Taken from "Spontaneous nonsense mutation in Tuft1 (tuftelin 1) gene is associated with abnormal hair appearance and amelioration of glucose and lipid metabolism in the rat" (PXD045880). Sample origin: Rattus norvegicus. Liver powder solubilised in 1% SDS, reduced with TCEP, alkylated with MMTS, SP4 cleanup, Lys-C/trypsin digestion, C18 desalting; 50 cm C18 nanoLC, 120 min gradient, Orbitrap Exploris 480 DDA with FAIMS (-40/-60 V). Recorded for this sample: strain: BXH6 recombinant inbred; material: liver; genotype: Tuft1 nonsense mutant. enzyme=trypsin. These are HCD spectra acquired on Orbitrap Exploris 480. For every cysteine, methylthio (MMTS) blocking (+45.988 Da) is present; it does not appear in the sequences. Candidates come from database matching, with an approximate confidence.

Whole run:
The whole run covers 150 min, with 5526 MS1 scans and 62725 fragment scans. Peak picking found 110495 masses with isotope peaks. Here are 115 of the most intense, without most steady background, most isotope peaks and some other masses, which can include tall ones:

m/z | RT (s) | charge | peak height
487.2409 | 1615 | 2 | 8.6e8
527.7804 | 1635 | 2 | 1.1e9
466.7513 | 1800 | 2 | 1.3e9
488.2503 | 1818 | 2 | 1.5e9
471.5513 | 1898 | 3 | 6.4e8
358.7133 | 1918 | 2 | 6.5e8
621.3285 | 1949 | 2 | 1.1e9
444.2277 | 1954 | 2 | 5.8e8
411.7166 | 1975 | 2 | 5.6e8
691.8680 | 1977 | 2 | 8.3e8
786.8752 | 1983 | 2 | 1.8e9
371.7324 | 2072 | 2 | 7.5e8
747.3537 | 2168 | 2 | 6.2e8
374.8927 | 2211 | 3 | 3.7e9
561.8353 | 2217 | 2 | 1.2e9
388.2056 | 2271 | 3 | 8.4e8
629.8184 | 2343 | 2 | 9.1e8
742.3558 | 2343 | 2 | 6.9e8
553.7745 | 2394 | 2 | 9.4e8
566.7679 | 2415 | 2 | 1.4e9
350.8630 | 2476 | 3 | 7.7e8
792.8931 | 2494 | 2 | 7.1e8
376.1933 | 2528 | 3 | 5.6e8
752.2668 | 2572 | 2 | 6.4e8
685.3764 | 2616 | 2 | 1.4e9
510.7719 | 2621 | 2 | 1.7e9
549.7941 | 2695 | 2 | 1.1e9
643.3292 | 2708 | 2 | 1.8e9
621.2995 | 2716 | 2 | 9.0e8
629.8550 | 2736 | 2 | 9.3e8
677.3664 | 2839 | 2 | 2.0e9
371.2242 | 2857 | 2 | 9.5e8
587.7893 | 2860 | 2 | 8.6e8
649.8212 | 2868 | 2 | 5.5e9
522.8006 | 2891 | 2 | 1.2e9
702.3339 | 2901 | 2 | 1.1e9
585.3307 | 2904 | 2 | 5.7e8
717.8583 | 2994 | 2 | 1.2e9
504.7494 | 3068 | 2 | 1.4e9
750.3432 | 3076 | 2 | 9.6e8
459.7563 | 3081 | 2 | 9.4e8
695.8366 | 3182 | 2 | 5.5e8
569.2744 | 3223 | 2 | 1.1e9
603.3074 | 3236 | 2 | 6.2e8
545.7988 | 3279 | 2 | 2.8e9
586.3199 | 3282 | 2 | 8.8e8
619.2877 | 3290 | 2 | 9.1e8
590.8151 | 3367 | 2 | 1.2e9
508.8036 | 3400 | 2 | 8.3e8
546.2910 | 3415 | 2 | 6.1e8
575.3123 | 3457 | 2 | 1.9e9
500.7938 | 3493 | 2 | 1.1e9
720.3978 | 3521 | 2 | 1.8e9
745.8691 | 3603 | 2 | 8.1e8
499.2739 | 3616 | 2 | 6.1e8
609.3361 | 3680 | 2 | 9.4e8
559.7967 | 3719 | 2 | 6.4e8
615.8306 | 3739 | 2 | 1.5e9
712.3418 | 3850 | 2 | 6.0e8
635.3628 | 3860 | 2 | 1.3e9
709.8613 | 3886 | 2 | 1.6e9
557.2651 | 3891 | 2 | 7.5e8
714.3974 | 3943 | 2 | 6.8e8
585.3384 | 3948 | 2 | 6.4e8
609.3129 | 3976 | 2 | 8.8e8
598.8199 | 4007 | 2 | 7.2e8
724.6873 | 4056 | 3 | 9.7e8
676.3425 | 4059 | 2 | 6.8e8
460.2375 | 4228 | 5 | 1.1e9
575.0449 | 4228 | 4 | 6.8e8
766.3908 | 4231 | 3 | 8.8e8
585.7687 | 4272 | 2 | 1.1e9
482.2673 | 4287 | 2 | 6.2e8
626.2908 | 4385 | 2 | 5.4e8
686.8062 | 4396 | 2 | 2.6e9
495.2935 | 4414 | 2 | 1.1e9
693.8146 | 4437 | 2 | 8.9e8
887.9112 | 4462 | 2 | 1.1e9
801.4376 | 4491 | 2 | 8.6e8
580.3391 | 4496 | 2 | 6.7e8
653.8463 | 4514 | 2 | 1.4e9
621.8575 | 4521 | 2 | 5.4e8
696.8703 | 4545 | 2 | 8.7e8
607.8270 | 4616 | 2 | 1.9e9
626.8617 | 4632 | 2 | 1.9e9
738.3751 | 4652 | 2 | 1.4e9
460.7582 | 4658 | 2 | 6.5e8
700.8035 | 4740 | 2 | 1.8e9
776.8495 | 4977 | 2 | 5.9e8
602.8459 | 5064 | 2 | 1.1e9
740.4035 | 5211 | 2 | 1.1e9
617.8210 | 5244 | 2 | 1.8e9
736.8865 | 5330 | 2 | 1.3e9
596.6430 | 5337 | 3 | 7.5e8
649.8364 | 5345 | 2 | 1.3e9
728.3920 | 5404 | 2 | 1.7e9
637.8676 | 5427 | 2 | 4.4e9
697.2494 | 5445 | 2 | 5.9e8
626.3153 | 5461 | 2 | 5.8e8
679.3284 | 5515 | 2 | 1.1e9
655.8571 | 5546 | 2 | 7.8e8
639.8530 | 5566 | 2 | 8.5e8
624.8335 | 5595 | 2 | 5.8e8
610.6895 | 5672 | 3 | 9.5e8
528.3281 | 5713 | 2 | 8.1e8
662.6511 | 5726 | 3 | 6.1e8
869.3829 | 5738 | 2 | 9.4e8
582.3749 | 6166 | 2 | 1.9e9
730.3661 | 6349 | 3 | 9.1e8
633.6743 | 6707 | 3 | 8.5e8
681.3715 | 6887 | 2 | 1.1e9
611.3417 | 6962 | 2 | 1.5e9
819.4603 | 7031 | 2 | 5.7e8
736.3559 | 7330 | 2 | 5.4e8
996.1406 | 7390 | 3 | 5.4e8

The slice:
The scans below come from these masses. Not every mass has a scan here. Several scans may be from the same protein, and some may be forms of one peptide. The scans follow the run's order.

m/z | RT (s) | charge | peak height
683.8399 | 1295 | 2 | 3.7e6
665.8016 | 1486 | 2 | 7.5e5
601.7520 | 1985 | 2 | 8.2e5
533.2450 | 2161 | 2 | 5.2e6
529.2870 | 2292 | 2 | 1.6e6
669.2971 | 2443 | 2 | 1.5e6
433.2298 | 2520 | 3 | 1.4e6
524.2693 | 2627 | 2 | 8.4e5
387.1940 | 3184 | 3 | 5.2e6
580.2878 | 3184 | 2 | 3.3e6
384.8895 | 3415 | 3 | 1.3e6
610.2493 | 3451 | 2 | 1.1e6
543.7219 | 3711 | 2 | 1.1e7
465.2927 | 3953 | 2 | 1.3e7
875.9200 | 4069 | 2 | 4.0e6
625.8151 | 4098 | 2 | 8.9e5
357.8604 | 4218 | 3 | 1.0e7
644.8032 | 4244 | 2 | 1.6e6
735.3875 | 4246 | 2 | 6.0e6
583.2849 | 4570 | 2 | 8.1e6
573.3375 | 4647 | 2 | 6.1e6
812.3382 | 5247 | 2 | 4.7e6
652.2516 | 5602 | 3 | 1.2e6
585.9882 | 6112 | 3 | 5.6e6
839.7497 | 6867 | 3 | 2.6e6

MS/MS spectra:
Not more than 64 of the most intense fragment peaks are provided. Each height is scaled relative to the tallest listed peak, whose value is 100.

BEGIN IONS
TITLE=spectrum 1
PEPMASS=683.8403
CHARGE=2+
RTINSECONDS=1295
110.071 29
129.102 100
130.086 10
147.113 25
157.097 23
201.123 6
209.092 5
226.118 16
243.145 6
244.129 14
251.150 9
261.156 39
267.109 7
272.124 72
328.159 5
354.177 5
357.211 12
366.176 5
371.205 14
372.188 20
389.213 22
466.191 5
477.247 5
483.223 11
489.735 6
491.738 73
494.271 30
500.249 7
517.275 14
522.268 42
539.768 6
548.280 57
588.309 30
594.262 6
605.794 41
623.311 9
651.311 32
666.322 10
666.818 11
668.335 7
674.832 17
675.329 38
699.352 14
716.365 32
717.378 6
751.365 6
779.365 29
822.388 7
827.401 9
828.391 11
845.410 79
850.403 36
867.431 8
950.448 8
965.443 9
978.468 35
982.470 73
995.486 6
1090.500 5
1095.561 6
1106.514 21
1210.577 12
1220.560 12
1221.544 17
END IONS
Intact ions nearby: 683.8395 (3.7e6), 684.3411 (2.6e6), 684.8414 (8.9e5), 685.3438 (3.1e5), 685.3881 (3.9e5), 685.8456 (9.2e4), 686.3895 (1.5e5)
Annotated peaks:
147.113  y1 +K
261.156  y2 +N
389.213  y3 +Q
517.275  y4 +Q
588.309  y5 +A
716.365  y6 +Q
845.410  y7 +E
982.470  y8 +H
491.738  y8++
1095.561  y9 +L
548.280  y9++
1210.577  y10 +D
605.794  y10++
157.097  b2 +GV
272.124  b3 +D
522.268  b5 +LH
651.311  b6 +E
779.365  b7 +Q
850.403  b8 +A
978.468  b9 +Q
489.735  b9++
1106.514  b10 +Q
1220.560  b11 +N
130.086  y1-NH3
243.145  y2-H2O
371.205  y3-H2O
372.188  y3-NH3
500.249  y4-NH3
827.401  y7-H2O
828.391  y7-NH3
965.443  y8-NH3
483.223  y8-NH3++
539.768  y9-NH3++
129.102  a2
244.129  a3
494.271  a5
623.311  a6
674.832  precursor-H2O++
675.329  precursor-NH3++
251.150  LH internal
267.109  HE internal
328.159  QAQ internal
366.176  DLH internal
110.071  imm. H
Likeliest peptide: GVDLHEQAQQNK
Confidence: 99%
Alternative assignments: none found

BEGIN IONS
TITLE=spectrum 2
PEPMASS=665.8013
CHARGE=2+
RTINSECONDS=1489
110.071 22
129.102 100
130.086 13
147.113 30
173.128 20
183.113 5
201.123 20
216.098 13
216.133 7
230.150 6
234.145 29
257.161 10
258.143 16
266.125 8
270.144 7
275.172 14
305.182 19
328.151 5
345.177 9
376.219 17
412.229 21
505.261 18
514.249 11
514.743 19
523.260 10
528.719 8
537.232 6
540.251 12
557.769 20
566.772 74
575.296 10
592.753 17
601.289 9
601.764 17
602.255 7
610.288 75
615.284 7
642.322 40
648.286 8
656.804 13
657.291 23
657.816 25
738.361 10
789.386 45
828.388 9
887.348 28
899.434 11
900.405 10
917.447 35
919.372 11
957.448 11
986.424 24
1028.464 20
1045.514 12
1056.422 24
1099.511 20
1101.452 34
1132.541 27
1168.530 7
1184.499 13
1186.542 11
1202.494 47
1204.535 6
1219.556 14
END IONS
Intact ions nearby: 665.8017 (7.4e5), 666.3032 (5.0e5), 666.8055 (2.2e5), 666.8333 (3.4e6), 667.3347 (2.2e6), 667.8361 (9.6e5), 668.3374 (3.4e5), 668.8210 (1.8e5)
Annotated peaks:
147.113  y1 +K
275.172  y2 +Q
412.229  y3 +H
575.296  y4 +Y
738.361  y5 +Y
887.348  y6 +C
986.424  y7 +V
1101.452  y8 +D
1202.494  y9 +T
601.764  y9++
230.150  b2 +KT
345.177  b3 +D
919.372  b7
1056.422  b8 +H
528.719  b8++
1184.499  b9 +Q
592.753  b9++
129.102  y1-H2O
130.086  y1-NH3
257.161  y2-H2O
258.143  y2-NH3
328.151  b3-NH3
656.804  precursor-H2O++
657.291  precursor-NH3++
110.071  imm. H
Likeliest peptide: KTDVCYYHQK
Confidence: 99%
Alternative assignments: none found

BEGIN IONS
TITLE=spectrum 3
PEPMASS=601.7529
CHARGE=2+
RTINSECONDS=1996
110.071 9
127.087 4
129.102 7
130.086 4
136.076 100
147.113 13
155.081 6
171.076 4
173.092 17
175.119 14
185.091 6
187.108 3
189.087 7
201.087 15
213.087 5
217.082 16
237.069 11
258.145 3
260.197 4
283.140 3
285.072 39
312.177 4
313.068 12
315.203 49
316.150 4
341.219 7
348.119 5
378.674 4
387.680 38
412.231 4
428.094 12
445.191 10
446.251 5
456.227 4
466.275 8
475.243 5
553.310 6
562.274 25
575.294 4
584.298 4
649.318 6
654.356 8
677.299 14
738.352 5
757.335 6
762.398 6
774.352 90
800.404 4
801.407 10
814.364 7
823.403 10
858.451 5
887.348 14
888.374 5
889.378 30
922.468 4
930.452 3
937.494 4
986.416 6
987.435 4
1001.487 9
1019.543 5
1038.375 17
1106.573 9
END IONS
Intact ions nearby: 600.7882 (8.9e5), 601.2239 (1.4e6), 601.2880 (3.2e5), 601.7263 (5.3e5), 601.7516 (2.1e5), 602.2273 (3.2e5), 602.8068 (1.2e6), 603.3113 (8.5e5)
Compared with scan 2, the neutral mass is about 128.10 Da lighter. Recurring here: that scan's y1, y3, y4, y5, y6 and y7. Moved by the same mass: scan 2's b3 to 217.082 (b2 here).
Annotated peaks:
147.113  y1 +K
412.231  y3 +HQ
575.294  y4 +Y
738.352  y5 +Y
887.348  y6 +C
986.416  y7 +V
217.082  b2 +TD
316.150  b3 +V
129.102  y1-H2O
130.086  y1-NH3
258.145  y2-NH3
1038.375  b8-H2O
189.087  a2
110.071  imm. H
136.076  imm. Y
Likeliest peptide: TDVCYYHQK
Confidence: 99%
Alternative assignments: none found
Likely co-fragmented peptide: YCDPDSYHR, 2+, precursor 601.22. Ions: y1 175.119, y2 312.177, b2 313.068, b3 428.094, y3 475.243, y4 562.274, y5 677.299, y6 774.352, y7 889.378

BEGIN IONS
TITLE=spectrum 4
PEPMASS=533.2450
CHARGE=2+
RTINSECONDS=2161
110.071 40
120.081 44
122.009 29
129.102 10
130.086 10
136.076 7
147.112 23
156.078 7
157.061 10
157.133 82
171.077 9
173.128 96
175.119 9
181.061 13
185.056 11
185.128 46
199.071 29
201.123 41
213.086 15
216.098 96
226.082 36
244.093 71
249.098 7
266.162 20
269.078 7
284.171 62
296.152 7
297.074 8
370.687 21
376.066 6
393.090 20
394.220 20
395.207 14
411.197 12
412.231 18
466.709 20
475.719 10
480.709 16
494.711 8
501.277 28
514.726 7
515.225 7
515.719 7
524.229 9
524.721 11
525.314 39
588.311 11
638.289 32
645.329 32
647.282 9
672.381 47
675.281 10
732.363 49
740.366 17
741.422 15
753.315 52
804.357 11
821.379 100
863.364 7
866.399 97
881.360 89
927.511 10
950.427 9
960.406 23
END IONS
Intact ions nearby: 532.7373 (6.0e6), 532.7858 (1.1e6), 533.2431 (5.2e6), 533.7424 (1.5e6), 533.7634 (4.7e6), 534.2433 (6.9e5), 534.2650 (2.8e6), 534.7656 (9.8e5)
Annotated peaks:
175.119  y1 +R
501.277  y4 +PTQ
588.311  y5 +S
645.329  y6 +G
732.363  y7 +S
881.360  y8 +C
185.128  b2 +AL
157.133  a2
Likeliest peptide: ALCSGSPTQR
Confidence: 99%
Alternative assignments: none found

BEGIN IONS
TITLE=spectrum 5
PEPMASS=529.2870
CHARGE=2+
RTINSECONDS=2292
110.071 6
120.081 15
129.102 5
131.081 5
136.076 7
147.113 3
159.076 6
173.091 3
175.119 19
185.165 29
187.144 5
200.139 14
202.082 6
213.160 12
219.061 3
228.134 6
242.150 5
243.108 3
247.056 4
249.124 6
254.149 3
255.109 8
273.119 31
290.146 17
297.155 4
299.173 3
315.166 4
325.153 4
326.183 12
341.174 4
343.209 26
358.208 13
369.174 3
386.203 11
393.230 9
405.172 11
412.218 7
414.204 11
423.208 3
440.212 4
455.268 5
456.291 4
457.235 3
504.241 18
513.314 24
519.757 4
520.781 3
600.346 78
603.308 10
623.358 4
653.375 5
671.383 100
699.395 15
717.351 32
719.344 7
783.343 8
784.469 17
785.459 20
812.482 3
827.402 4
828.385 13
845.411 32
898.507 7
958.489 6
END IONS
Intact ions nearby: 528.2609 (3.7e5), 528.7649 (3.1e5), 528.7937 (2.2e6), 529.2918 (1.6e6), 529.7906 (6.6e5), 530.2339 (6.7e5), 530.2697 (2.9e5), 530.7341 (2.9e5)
Annotated peaks:
175.119  y1 +R
290.146  y2 +D
405.172  y3 +D
504.241  y4 +V
603.308  y5 +V
717.351  y6 +N
845.411  y7 +Q
423.208  y7++
958.489  y8 +L
213.160  b2 +VL
273.119  y2-NH3
827.402  y7-H2O
828.385  y7-NH3
414.204  y7-H2O++
185.165  a2
Likeliest peptide: VLQNVVDDR
Confidence: 99%
Alternative assignments: none found

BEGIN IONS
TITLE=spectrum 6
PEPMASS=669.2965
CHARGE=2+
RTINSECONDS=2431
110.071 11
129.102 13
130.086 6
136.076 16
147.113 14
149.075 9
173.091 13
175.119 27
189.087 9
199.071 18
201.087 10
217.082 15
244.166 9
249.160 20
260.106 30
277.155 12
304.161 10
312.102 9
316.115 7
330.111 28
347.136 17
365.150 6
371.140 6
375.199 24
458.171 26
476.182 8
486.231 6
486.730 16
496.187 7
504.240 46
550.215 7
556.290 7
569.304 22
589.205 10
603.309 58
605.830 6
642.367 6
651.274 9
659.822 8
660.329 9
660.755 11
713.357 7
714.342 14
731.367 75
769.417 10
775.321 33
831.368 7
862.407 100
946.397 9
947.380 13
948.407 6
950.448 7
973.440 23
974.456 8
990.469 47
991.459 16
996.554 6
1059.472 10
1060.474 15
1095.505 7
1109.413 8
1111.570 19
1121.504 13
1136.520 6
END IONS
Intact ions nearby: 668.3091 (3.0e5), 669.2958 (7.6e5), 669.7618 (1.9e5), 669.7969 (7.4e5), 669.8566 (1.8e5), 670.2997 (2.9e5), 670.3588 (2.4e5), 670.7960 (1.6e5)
Annotated peaks:
175.119  y1 +R
304.161  y2 +E
375.199  y3 +A
504.240  y4 +E
603.309  y5 +V
731.367  y6 +Q
862.407  y7 +M
990.469  y8 +Q
1121.504  y9 +M
217.082  b2 +ES
476.182  b4 +MQ
486.231  y4-H2O
713.357  y6-H2O
714.342  y6-NH3
973.440  y8-NH3
486.730  y8-H2O++
199.071  b2-H2O
330.111  b3-H2O
458.171  b4-H2O
589.205  b5-H2O
189.087  a2
173.091  EA-CO internal
201.087  EA internal
260.106  MQ internal
347.136  SMQ internal
Likeliest peptide: ESMQMQVEAER
Confidence: 99%
Alternative assignments: none found

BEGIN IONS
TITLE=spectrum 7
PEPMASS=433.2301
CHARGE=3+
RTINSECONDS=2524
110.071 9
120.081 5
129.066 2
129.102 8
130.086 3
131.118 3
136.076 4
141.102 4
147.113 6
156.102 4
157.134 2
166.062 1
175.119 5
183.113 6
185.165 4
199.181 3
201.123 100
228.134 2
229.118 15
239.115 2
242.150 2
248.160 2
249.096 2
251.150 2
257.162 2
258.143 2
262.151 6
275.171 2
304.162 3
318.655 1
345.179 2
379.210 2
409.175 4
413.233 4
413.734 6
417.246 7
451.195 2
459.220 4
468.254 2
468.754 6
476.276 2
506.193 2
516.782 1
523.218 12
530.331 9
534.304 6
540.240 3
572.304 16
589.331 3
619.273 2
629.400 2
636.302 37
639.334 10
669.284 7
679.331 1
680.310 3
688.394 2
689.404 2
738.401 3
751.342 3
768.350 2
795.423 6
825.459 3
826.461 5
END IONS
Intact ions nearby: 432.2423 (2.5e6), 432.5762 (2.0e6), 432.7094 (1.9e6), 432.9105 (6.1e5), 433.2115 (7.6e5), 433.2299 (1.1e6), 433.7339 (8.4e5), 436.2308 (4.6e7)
Annotated peaks:
175.119  y1 +R
304.162  y2 +E
417.246  y3 +L
530.331  y4 +L
629.400  y5 +V
239.115  b2 +HT
540.240  b5 +ETA
669.284  b6 +E
768.350  b7 +V
572.304  y10-NH3++
451.195  b4-H2O
110.071  imm. H
Likeliest peptide: HTETAEVLLER
Confidence: 99%
Alternative assignments: none found

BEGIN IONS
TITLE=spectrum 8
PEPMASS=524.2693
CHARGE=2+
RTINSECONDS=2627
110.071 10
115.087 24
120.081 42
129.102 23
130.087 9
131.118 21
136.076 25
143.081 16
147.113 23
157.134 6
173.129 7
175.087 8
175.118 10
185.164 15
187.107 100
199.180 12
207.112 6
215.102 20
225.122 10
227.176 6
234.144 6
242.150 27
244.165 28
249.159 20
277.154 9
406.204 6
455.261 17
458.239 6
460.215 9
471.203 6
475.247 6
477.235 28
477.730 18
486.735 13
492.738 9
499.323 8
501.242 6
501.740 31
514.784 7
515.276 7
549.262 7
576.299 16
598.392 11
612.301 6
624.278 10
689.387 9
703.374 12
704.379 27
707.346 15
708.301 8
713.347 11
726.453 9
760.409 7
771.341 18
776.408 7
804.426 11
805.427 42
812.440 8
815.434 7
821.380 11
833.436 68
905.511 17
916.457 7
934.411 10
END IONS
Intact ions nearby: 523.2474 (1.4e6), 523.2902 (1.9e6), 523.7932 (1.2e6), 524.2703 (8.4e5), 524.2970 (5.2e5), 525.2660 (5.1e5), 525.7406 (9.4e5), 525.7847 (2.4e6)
Annotated peaks:
147.113  y1 +K
234.144  y2 +S
576.299  y5 +VNE
689.387  y6 +L
776.408  y7 +S
833.436  y8 +G
215.102  b2 +DV
129.102  y1-H2O
130.087  y1-NH3
458.239  y9-NH3++
187.107  a2
Likeliest peptide: DVGSLVNESK
Confidence: 99%
Alternative assignments: none found

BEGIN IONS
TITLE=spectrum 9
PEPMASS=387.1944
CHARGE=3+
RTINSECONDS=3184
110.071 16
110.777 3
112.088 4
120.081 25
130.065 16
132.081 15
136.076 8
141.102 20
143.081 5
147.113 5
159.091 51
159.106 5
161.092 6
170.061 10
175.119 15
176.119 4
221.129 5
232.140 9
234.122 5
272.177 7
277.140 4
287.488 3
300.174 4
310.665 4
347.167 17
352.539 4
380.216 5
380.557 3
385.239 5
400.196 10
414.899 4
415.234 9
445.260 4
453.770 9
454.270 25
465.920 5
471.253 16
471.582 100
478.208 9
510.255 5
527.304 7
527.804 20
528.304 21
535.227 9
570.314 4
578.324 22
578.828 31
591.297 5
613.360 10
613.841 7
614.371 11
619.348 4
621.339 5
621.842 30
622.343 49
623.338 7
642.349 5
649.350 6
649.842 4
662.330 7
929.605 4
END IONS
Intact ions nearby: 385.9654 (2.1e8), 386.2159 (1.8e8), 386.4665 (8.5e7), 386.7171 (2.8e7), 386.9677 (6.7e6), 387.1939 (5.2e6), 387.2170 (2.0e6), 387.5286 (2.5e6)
Annotated peaks:
175.119  y1 +R
232.140  y2 +G
347.167  y3 +D
478.208  y4 +M
591.297  y5 +L
662.330  y6 +A
400.196  y7++ +H
234.122  a2
110.071  imm. H
112.088  imm. R-NH3
120.081  imm. F
Likeliest peptide: NFVHALMDGR
Confidence: 99%
Alternative assignments: none found

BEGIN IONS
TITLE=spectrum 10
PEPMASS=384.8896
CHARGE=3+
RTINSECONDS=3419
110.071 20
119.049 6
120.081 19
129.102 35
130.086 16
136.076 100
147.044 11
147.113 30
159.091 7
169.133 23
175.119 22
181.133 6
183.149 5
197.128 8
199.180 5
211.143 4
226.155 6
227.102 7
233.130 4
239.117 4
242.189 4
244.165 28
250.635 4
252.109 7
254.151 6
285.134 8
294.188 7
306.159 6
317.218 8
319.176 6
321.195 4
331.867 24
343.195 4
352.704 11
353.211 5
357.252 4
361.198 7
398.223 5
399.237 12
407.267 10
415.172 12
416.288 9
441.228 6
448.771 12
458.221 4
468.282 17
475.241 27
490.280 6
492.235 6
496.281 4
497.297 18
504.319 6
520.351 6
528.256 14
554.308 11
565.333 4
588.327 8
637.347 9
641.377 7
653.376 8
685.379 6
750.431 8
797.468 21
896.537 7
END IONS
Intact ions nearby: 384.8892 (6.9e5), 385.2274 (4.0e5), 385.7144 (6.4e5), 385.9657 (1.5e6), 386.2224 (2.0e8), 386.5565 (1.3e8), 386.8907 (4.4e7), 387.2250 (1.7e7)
Annotated peaks:
175.119  y1 +R
361.198  y2 +W
475.241  y3 +N
588.327  y4 +L
685.379  y5 +P
343.195  y5++
242.189  b2 +KL
468.282  b4 +PE
565.333  b5 +P
458.221  y3-NH3
159.091  imm. W
Likeliest peptide: KLPEPLNWR
Confidence: 90%
Alternative assignments: none found

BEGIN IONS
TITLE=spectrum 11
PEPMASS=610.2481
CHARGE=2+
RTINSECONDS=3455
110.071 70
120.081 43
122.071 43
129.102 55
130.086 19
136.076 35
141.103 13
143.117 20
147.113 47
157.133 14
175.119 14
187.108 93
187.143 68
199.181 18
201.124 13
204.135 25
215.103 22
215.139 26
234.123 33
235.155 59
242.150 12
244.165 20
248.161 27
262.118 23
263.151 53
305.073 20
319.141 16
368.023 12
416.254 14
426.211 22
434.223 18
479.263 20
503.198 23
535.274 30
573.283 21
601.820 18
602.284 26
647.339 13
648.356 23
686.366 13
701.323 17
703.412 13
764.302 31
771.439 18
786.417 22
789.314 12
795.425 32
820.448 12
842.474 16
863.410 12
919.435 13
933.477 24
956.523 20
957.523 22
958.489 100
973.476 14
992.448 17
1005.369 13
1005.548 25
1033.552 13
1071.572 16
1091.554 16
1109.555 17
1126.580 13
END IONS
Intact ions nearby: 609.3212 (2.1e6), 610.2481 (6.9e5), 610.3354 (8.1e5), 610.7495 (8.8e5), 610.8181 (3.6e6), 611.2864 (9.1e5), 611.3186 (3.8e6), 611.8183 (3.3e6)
Annotated peaks:
305.073  y2 +HC
789.314  y6
503.198  y8++ +SE
215.103  b2 +DV
187.108  a2
110.071  imm. H
120.081  imm. F
Likeliest peptide: DVSETHFVHC
Confidence: 85%
Alternative assignments: none of these (15%)

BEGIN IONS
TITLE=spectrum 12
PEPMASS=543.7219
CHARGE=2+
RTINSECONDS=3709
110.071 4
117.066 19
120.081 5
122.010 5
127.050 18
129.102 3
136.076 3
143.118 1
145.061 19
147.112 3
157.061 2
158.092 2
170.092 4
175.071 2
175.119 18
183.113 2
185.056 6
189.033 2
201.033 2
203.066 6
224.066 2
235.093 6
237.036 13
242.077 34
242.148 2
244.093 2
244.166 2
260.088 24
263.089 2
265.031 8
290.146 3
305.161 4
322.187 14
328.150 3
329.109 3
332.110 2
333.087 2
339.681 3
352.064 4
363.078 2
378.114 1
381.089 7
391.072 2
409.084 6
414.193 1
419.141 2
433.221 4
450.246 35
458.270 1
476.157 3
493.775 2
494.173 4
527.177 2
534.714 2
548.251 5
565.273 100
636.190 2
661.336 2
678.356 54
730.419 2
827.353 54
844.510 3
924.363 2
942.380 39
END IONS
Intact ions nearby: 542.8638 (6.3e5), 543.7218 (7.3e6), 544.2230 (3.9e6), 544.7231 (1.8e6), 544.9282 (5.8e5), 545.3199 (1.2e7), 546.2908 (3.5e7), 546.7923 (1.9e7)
Annotated peaks:
175.119  y1 +R
322.187  y2 +F
450.246  y3 +Q
565.273  y4 +D
678.356  y5 +I
339.681  y5++
827.353  y6 +C
942.380  y7 +D
145.061  b2 +GS
260.088  b3 +D
409.084  b4 +C
158.092  y1-NH3
305.161  y2-NH3
433.221  y3-NH3
548.251  y4-NH3
661.336  y5-NH3
924.363  y7-H2O
127.050  b2-H2O
242.077  b3-H2O
391.072  b4-H2O
117.066  a2
381.089  a4
534.714  precursor-H2O++
175.071  SD-CO internal
185.056  SD-H2O internal
203.066  SD internal
235.093  CI-CO internal
237.036  DC-CO internal
244.093  DQ internal
263.089  CI internal
265.031  DC internal
352.064  SDC internal
378.114  DCI internal
120.081  imm. F
Likeliest peptide: GSDCIDQFR
Confidence: 99%
Alternative assignments: none found

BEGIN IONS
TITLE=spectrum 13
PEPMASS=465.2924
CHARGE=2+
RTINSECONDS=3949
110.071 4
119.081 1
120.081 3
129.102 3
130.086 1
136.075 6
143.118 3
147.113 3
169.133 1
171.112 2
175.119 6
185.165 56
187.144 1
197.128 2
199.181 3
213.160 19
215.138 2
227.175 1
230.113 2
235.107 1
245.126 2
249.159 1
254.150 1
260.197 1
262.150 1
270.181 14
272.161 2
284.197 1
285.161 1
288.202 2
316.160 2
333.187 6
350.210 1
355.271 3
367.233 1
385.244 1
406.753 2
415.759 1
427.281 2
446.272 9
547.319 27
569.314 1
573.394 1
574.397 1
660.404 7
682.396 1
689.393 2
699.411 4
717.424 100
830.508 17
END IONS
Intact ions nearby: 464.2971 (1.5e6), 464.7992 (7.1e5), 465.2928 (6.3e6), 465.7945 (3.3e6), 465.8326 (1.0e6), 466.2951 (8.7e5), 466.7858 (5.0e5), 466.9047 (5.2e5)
Annotated peaks:
175.119  y1 +R
262.150  y2 +S
333.187  y3 +A
446.272  y4 +L
547.319  y5 +T
660.404  y6 +L
717.424  y7 +G
830.508  y8 +L
415.759  y8++
213.160  b2 +VL
270.181  b3 +G
245.126  y2-NH3
316.160  y3-NH3
699.411  y7-H2O
350.210  y7-H2O++
406.753  y8-H2O++
185.165  a2
143.118  LG-CO internal
171.112  LG internal
187.144  LT-CO internal
197.128  LT-H2O internal
215.138  LT internal
254.150  GLT-H2O internal
272.161  GLT internal
284.197  LGL internal
385.244  LGLT internal
Likeliest peptide: VLGLTLASR
Confidence: 99%
Alternative assignments: none found

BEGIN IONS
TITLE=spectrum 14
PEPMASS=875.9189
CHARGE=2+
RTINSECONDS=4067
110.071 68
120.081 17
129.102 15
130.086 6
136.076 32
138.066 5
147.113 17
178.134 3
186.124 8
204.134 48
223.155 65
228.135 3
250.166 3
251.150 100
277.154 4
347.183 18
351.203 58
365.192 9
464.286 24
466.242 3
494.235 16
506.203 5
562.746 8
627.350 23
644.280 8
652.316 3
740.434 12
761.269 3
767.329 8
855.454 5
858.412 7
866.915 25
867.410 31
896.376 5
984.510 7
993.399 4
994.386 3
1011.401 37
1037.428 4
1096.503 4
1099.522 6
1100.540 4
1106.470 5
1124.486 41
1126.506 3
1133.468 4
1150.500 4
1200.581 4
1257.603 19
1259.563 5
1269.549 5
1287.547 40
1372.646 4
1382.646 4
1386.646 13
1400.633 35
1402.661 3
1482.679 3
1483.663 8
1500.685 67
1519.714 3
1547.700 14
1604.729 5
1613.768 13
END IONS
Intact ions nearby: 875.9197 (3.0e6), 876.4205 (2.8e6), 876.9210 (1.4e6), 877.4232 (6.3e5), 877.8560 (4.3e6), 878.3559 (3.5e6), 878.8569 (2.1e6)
Annotated peaks:
147.113  y1 +K
204.134  y2 +G
351.203  y3 +F
464.286  y4 +L
627.350  y5 +Y
740.434  y6 +I
855.454  y7 +D
984.510  y8 +E
1099.522  y9 +D
1200.581  y10 +T
1257.603  y11 +G
1386.646  y12 +E
1500.685  y13 +N
1613.768  y14 +L
251.150  b2 +HL
365.192  b3 +N
494.235  b4 +E
767.329  b7 +GTD
896.376  b8 +E
1011.401  b9 +D
506.203  b9++
1124.486  b10 +I
562.746  b10++
1287.547  b11 +Y
644.280  b11++
1400.633  b12 +L
1547.700  b13 +F
1604.729  b14 +G
129.102  y1-H2O
130.086  y1-NH3
186.124  y2-H2O
1482.679  y13-H2O
1483.663  y13-NH3
347.183  b3-H2O
993.399  b9-H2O
1106.470  b10-H2O
1269.549  b11-H2O
223.155  a2
466.242  a4
1372.646  a12
1519.714  a13
866.915  precursor-H2O++
867.410  precursor-NH3++
228.135  LN internal
277.154  IY internal
110.071  imm. H
120.081  imm. F
136.076  imm. Y
Likeliest peptide: HLNEGTDEDIYLFGK
Confidence: 99%
Alternative assignments: none found

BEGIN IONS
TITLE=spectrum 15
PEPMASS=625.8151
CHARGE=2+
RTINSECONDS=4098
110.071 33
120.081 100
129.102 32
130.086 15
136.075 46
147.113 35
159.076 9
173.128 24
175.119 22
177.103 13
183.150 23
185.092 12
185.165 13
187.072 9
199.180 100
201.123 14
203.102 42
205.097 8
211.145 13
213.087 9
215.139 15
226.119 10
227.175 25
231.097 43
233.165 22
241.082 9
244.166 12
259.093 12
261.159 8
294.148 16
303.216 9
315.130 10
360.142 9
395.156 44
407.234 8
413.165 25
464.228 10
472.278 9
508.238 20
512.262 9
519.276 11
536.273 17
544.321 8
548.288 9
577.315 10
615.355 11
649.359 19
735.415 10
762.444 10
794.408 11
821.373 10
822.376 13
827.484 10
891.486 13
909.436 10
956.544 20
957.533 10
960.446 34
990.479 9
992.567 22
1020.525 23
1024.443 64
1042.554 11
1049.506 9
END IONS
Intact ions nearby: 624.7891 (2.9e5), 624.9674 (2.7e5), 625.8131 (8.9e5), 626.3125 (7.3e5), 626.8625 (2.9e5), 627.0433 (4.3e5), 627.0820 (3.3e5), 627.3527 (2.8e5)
Annotated peaks:
147.113  y1 +K
294.148  y2 +M[+15.9949]
407.234  y3 +I
536.273  y4 +E
649.359  y5 +L
762.444  y6 +L
891.486  y7 +E
1020.525  y8 +E
231.097  b2 +TE
360.142  b3 +E
129.102  y1-H2O
130.086  y1-NH3
472.278  y4-CH4SO
827.484  y7-CH4SO
213.087  b2-H2O
203.102  a2
Likeliest peptide: TEEELLEIM[+15.9949]K
Confidence: 99%
Alternative assignments: none found

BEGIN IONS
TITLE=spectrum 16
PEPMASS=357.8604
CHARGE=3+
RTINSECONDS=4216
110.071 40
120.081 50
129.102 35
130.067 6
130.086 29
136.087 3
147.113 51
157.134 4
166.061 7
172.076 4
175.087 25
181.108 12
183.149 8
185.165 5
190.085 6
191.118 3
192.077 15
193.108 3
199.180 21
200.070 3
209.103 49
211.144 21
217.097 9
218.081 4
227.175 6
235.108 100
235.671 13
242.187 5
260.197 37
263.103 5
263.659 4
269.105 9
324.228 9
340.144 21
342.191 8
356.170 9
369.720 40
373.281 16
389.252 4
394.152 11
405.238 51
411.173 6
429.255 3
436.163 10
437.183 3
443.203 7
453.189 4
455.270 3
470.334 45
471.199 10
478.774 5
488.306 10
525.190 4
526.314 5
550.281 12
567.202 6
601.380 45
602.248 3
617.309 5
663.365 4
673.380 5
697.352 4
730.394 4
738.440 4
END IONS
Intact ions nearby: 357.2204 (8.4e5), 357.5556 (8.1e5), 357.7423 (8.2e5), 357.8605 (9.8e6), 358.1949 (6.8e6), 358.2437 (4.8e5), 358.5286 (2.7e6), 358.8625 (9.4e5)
Annotated peaks:
147.113  y1 +K
260.197  y2 +L
373.281  y3 +L
470.334  y4 +P
235.671  y4++
601.380  y5 +M
738.440  y6 +H
369.720  y6++
405.238  y7++ +A
478.774  y8++ +F
263.103  b2 +DF
471.199  b4 +AH
129.102  y1-H2O
130.086  y1-NH3
242.187  y2-H2O
453.189  b4-H2O
235.108  a2
443.203  a4
181.108  AH-CO internal
183.149  PL-CO internal
199.180  LL-CO internal
209.103  AH internal
211.144  PL internal
227.175  LL internal
269.105  HM internal
324.228  PLL internal
340.144  AHM internal
356.170  FAH internal
455.270  MPLL internal
110.071  imm. H
120.081  imm. F
Likeliest peptide: DFAHMPLLK
Confidence: 99%
Alternative assignments: none found

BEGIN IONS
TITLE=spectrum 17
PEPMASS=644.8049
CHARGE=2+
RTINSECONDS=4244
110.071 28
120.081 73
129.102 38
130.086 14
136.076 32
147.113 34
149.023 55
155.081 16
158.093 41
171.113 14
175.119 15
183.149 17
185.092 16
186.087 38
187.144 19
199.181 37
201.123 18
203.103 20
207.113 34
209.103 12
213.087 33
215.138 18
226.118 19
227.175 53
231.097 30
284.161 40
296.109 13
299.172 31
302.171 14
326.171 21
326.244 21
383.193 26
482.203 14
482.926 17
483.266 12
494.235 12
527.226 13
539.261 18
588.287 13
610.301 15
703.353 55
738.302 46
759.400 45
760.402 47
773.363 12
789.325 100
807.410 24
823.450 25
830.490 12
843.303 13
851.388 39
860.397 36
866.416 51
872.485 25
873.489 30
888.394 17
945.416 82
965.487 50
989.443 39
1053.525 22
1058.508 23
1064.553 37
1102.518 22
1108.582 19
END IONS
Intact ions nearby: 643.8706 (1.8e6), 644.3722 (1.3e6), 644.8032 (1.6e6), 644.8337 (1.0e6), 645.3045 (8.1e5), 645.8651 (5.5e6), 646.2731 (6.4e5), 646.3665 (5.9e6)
Annotated peaks:
147.113  y1 +K
296.109  y2 +C
789.325  y7
888.394  y8 +V
945.416  y9 +G
1058.508  y10 +I
231.097  b2 +ET
129.102  y1-H2O
130.086  y1-NH3
213.087  b2-H2O
326.171  b3-H2O
383.193  b4-H2O
203.103  a2
136.076  imm. Y
Likeliest peptide: ETIGVGSYSVCK
Confidence: 99%
Alternative assignments: none found

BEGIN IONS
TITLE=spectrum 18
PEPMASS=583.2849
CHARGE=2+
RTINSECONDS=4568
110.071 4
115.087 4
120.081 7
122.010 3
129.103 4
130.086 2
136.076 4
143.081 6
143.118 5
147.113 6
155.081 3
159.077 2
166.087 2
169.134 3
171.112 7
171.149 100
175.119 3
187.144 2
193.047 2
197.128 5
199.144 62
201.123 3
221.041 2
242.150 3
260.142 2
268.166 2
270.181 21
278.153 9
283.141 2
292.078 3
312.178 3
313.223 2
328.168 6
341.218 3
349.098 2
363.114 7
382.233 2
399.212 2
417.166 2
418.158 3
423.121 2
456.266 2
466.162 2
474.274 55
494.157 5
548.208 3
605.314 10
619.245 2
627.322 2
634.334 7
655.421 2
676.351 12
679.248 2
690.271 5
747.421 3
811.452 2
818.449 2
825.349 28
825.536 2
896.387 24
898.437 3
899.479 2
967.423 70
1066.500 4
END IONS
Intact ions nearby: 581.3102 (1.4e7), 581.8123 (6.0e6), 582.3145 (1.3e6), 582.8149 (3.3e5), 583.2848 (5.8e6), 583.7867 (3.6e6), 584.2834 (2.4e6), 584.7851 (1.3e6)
Annotated peaks:
147.113  y1 +K
278.153  y2 +M
474.274  y4 +PV
605.314  y5 +M
676.351  y6 +A
825.349  y7 +C
896.387  y8 +A
967.423  y9 +A
1066.500  y10 +V
199.144  b2 +VV
270.181  b3 +A
341.218  b4 +A
129.103  y1-H2O
130.086  y1-NH3
260.142  y2-H2O
456.266  y4-H2O
171.149  a2
313.223  a4
115.087  AA-CO internal
143.081  AA internal
143.118  VA-CO internal
169.134  PV-CO internal
171.112  VA internal
193.047  AC-CO internal
197.128  PV internal
221.041  AC internal
242.150  VAA internal
292.078  AAC internal
328.168  MPV internal
363.114  AACA internal
423.121  ACAM internal
Likeliest peptide: VVAACAMPVMK
Confidence: 99%
Alternative assignments: none found

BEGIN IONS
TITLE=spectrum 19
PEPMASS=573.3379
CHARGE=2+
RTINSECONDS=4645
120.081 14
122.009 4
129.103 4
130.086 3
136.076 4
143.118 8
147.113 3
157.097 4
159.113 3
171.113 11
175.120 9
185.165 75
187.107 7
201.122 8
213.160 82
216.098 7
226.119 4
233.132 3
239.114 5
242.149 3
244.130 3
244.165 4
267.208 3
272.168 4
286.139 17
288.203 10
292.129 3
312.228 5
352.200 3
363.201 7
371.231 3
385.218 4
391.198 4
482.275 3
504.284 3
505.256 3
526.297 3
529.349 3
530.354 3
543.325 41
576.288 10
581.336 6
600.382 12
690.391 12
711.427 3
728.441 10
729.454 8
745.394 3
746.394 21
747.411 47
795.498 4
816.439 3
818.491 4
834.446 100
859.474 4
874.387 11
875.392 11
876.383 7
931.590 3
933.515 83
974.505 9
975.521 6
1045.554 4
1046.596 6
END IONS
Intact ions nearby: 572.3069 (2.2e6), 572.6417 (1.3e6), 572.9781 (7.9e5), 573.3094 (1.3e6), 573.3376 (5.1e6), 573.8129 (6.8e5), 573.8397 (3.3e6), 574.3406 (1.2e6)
Annotated peaks:
175.120  y1 +R
288.203  y2 +L
543.325  y5 +PTG
272.168  y5++
690.391  y6 +F
747.411  y7 +G
834.446  y8 +S
933.515  y9 +V
1046.596  y10 +L
213.160  b2 +VL
312.228  b3 +V
526.297  y5-NH3
816.439  y8-H2O
185.165  a2
143.118  GL-CO internal
159.113  VS-CO internal
171.113  GL internal
187.107  VS internal
226.119  VSG-H2O internal
244.130  VSG internal
292.129  SGF internal
391.198  VSGF internal
120.081  imm. F
Likeliest peptide: VLVSGFPTGLR
Confidence: 99%
Alternative assignments: none found

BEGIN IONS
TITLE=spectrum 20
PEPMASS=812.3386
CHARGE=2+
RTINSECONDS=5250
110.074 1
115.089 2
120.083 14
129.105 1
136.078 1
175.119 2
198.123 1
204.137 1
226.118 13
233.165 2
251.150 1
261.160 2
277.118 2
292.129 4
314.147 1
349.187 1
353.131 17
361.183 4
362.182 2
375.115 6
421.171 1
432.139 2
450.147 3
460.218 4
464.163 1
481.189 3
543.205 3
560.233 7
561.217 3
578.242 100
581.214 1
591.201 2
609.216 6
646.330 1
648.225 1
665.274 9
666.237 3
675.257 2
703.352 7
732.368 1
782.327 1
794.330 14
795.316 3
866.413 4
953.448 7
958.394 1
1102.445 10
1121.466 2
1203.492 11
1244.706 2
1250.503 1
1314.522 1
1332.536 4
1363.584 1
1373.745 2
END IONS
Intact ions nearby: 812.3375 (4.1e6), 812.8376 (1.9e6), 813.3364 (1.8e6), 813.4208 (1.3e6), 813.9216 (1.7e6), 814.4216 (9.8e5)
Annotated peaks:
175.119  y1 +R
361.183  y3 +GE
646.330  y5 +WV
703.352  y6 +G
866.413  y7 +Y
953.448  y8 +S
1102.445  y9 +C
1203.492  y10 +T
1332.536  y11 +E
292.129  b3 +SGF
421.171  b4 +E
1314.522  y11-H2O
Likeliest peptide: SGFETCSYGWVGER
Confidence: 99%
Alternative assignments: none found

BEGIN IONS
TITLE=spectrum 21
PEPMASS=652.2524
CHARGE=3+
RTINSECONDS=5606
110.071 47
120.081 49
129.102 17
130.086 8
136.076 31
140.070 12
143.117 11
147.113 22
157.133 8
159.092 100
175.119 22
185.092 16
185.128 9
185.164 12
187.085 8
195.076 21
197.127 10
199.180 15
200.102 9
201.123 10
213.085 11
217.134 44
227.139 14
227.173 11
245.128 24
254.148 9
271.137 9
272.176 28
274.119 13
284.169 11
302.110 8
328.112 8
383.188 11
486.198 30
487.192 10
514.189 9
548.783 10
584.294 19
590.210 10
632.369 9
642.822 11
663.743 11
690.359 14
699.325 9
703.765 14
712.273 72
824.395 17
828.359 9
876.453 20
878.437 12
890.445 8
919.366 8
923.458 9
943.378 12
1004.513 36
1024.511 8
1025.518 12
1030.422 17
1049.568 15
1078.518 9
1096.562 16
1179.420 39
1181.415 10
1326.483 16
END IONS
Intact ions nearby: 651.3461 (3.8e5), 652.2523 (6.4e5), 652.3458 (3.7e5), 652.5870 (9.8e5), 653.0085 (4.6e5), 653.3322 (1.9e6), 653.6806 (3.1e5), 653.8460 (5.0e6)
Annotated peaks:
147.113  y1 +K
284.169  y2 +H
584.294  y4 +WN
699.325  y5 +D
828.359  y6 +E
943.378  y7 +D
1030.422  y8 +S
1179.420  y9 +C
590.210  y9++
1326.483  y10 +F
663.743  y10++
712.273  y11++ +P
129.102  y1-H2O
130.086  y1-NH3
703.765  y11-NH3++
213.085  b2-H2O
328.112  b3-H2O
514.189  b4-H2O
217.134  PF-CO internal
245.128  PF internal
274.119  DW-CO internal
302.110  DW internal
110.071  imm. H
120.081  imm. F
159.092  imm. W
Likeliest peptide: ETDWPFCSDEDWNHK
Confidence: 99%
Alternative assignments: none found

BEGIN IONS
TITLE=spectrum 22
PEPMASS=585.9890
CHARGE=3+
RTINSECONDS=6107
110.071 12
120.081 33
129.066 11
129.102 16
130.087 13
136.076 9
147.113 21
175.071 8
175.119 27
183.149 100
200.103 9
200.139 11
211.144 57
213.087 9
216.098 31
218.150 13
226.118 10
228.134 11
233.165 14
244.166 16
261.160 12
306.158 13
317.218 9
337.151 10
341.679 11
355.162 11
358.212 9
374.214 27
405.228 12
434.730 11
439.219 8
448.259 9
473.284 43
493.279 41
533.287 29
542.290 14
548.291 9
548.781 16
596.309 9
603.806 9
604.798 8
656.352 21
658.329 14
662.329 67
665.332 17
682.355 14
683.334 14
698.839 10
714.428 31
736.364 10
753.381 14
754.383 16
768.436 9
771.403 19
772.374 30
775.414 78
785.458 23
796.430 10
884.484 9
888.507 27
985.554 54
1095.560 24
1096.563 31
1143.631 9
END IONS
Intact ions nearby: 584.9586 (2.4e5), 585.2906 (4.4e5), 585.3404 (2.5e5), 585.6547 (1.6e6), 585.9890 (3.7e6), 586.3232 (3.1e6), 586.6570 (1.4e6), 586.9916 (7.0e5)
Annotated peaks:
175.119  y1 +R
306.158  y2 +M
405.228  y3 +V
533.287  y4 +Q
662.329  y5 +E
775.414  y6 +L
985.554  y8 +PL
493.279  y8++
216.098  b2 +TN
542.290  b5 +VNL
771.403  b8 +ASA
596.309  b6-NH3
682.355  b7-H2O
683.334  b7-NH3
Likeliest peptide: TNVNLASAPLLEQVMR
Confidence: 99%
Alternative assignments: none found

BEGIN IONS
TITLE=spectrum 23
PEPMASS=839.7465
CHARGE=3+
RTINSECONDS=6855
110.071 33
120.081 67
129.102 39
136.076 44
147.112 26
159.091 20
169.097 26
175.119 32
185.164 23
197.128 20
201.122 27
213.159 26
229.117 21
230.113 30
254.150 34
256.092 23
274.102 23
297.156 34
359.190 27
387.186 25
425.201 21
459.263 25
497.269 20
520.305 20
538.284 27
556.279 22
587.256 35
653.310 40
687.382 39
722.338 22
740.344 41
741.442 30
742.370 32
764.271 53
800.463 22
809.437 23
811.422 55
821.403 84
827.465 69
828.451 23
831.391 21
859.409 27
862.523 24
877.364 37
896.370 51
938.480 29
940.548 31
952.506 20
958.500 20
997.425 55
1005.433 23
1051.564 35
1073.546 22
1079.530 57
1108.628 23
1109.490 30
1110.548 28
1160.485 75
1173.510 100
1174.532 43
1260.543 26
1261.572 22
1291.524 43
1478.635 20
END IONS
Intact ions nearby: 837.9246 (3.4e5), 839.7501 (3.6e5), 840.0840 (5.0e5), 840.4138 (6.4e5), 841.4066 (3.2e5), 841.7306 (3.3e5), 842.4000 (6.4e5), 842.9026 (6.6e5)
Annotated peaks:
147.112  y1 +K
764.271  y6
877.364  y7 +L
1005.433  y8 +Q
1173.510  y10 +PA
587.256  y10++
1260.543  y11 +S
1478.635  y13 +SM
201.122  b2 +IS
827.465  b9
940.548  b10 +I
129.102  y1-H2O
254.150  b3-H2O
809.437  b9-H2O
1108.628  b12-H2O
297.156  PAQ internal
136.076  imm. Y
Likeliest peptide: ISALQSAGVIVSMSPAQLGTCM[+15.9949]YK
Confidence: 90%
Alternative assignments: none found

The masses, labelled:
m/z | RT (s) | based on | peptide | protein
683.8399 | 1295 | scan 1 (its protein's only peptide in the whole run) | GVDLHEQAQQNK | Rab5b (rests on one peptide)
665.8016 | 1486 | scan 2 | KTDVCYYHQK | St6gal1
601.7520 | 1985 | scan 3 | TDVCYYHQK | St6gal1
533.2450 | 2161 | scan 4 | ALCSGSPTQR | Tymp
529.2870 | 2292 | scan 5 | VLQNVVDDR | Lpp
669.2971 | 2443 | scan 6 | ESMQMQVEAER | Stoml2
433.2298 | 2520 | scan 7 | HTETAEVLLER | Hibch
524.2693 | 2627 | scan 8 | DVGSLVNESK | Apol9a
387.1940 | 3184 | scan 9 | NFVHALMDGR | Tymp
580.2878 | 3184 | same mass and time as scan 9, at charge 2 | NFVHALMDGR | Tymp
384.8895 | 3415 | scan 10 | KLPEPLNWR | Gpam
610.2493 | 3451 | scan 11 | DVSETHFVHC | Igfals
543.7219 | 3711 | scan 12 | GSDCIDQFR | Chchd4
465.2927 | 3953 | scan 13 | VLGLTLASR | Lyve1
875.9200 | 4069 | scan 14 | HLNEGTDEDIYLFGK | St6gal1
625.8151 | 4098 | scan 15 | TEEELLEIM[+15.9949]K | Ces1f
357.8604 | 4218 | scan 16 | DFAHMPLLK | Cyp27a1
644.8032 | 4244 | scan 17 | ETIGVGSYSVCK | Rps6ka1
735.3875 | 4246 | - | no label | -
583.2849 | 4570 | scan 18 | VVAACAMPVMK | Ndufs1
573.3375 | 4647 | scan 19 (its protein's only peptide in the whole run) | VLVSGFPTGLR | Ifi35 (rests on one peptide)
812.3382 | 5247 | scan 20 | SGFETCSYGWVGER | Lyve1
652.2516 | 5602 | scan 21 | ETDWPFCSDEDWNHK | Fga
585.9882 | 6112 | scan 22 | TNVNLASAPLLEQVMR | Cyp27a1
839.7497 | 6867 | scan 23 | ISALQSAGVIVSMSPAQLGTCM[+15.9949]YK | Suclg1

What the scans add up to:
- Scans 2, 3 and 14: 3 peptides of Beta-galactoside alpha-2,6-sialyltransferase 1 (St6gal1, P13721). These scans cover residues 346-355 and 378-392 of its 403 residues.
- Scans 4 and 9: 2 peptides of Thymidine phosphorylase (Tymp, Q5FVR2). These scans cover residues 49-58 and 352-361 of its 476 residues.
- Scans 13 and 20: 2 peptides of Lymphatic vessel endothelial hyaluronan receptor 1 (Lyve1, A0ABK0LFD9). These scans cover residues 91-99 and 108-121 of its 343 residues.
- Scans 16 and 22: 2 peptides of Sterol 26-hydroxylase, mitochondrial (Cyp27a1, P17178). These scans cover residues 106-121 and 381-389 of its 533 residues.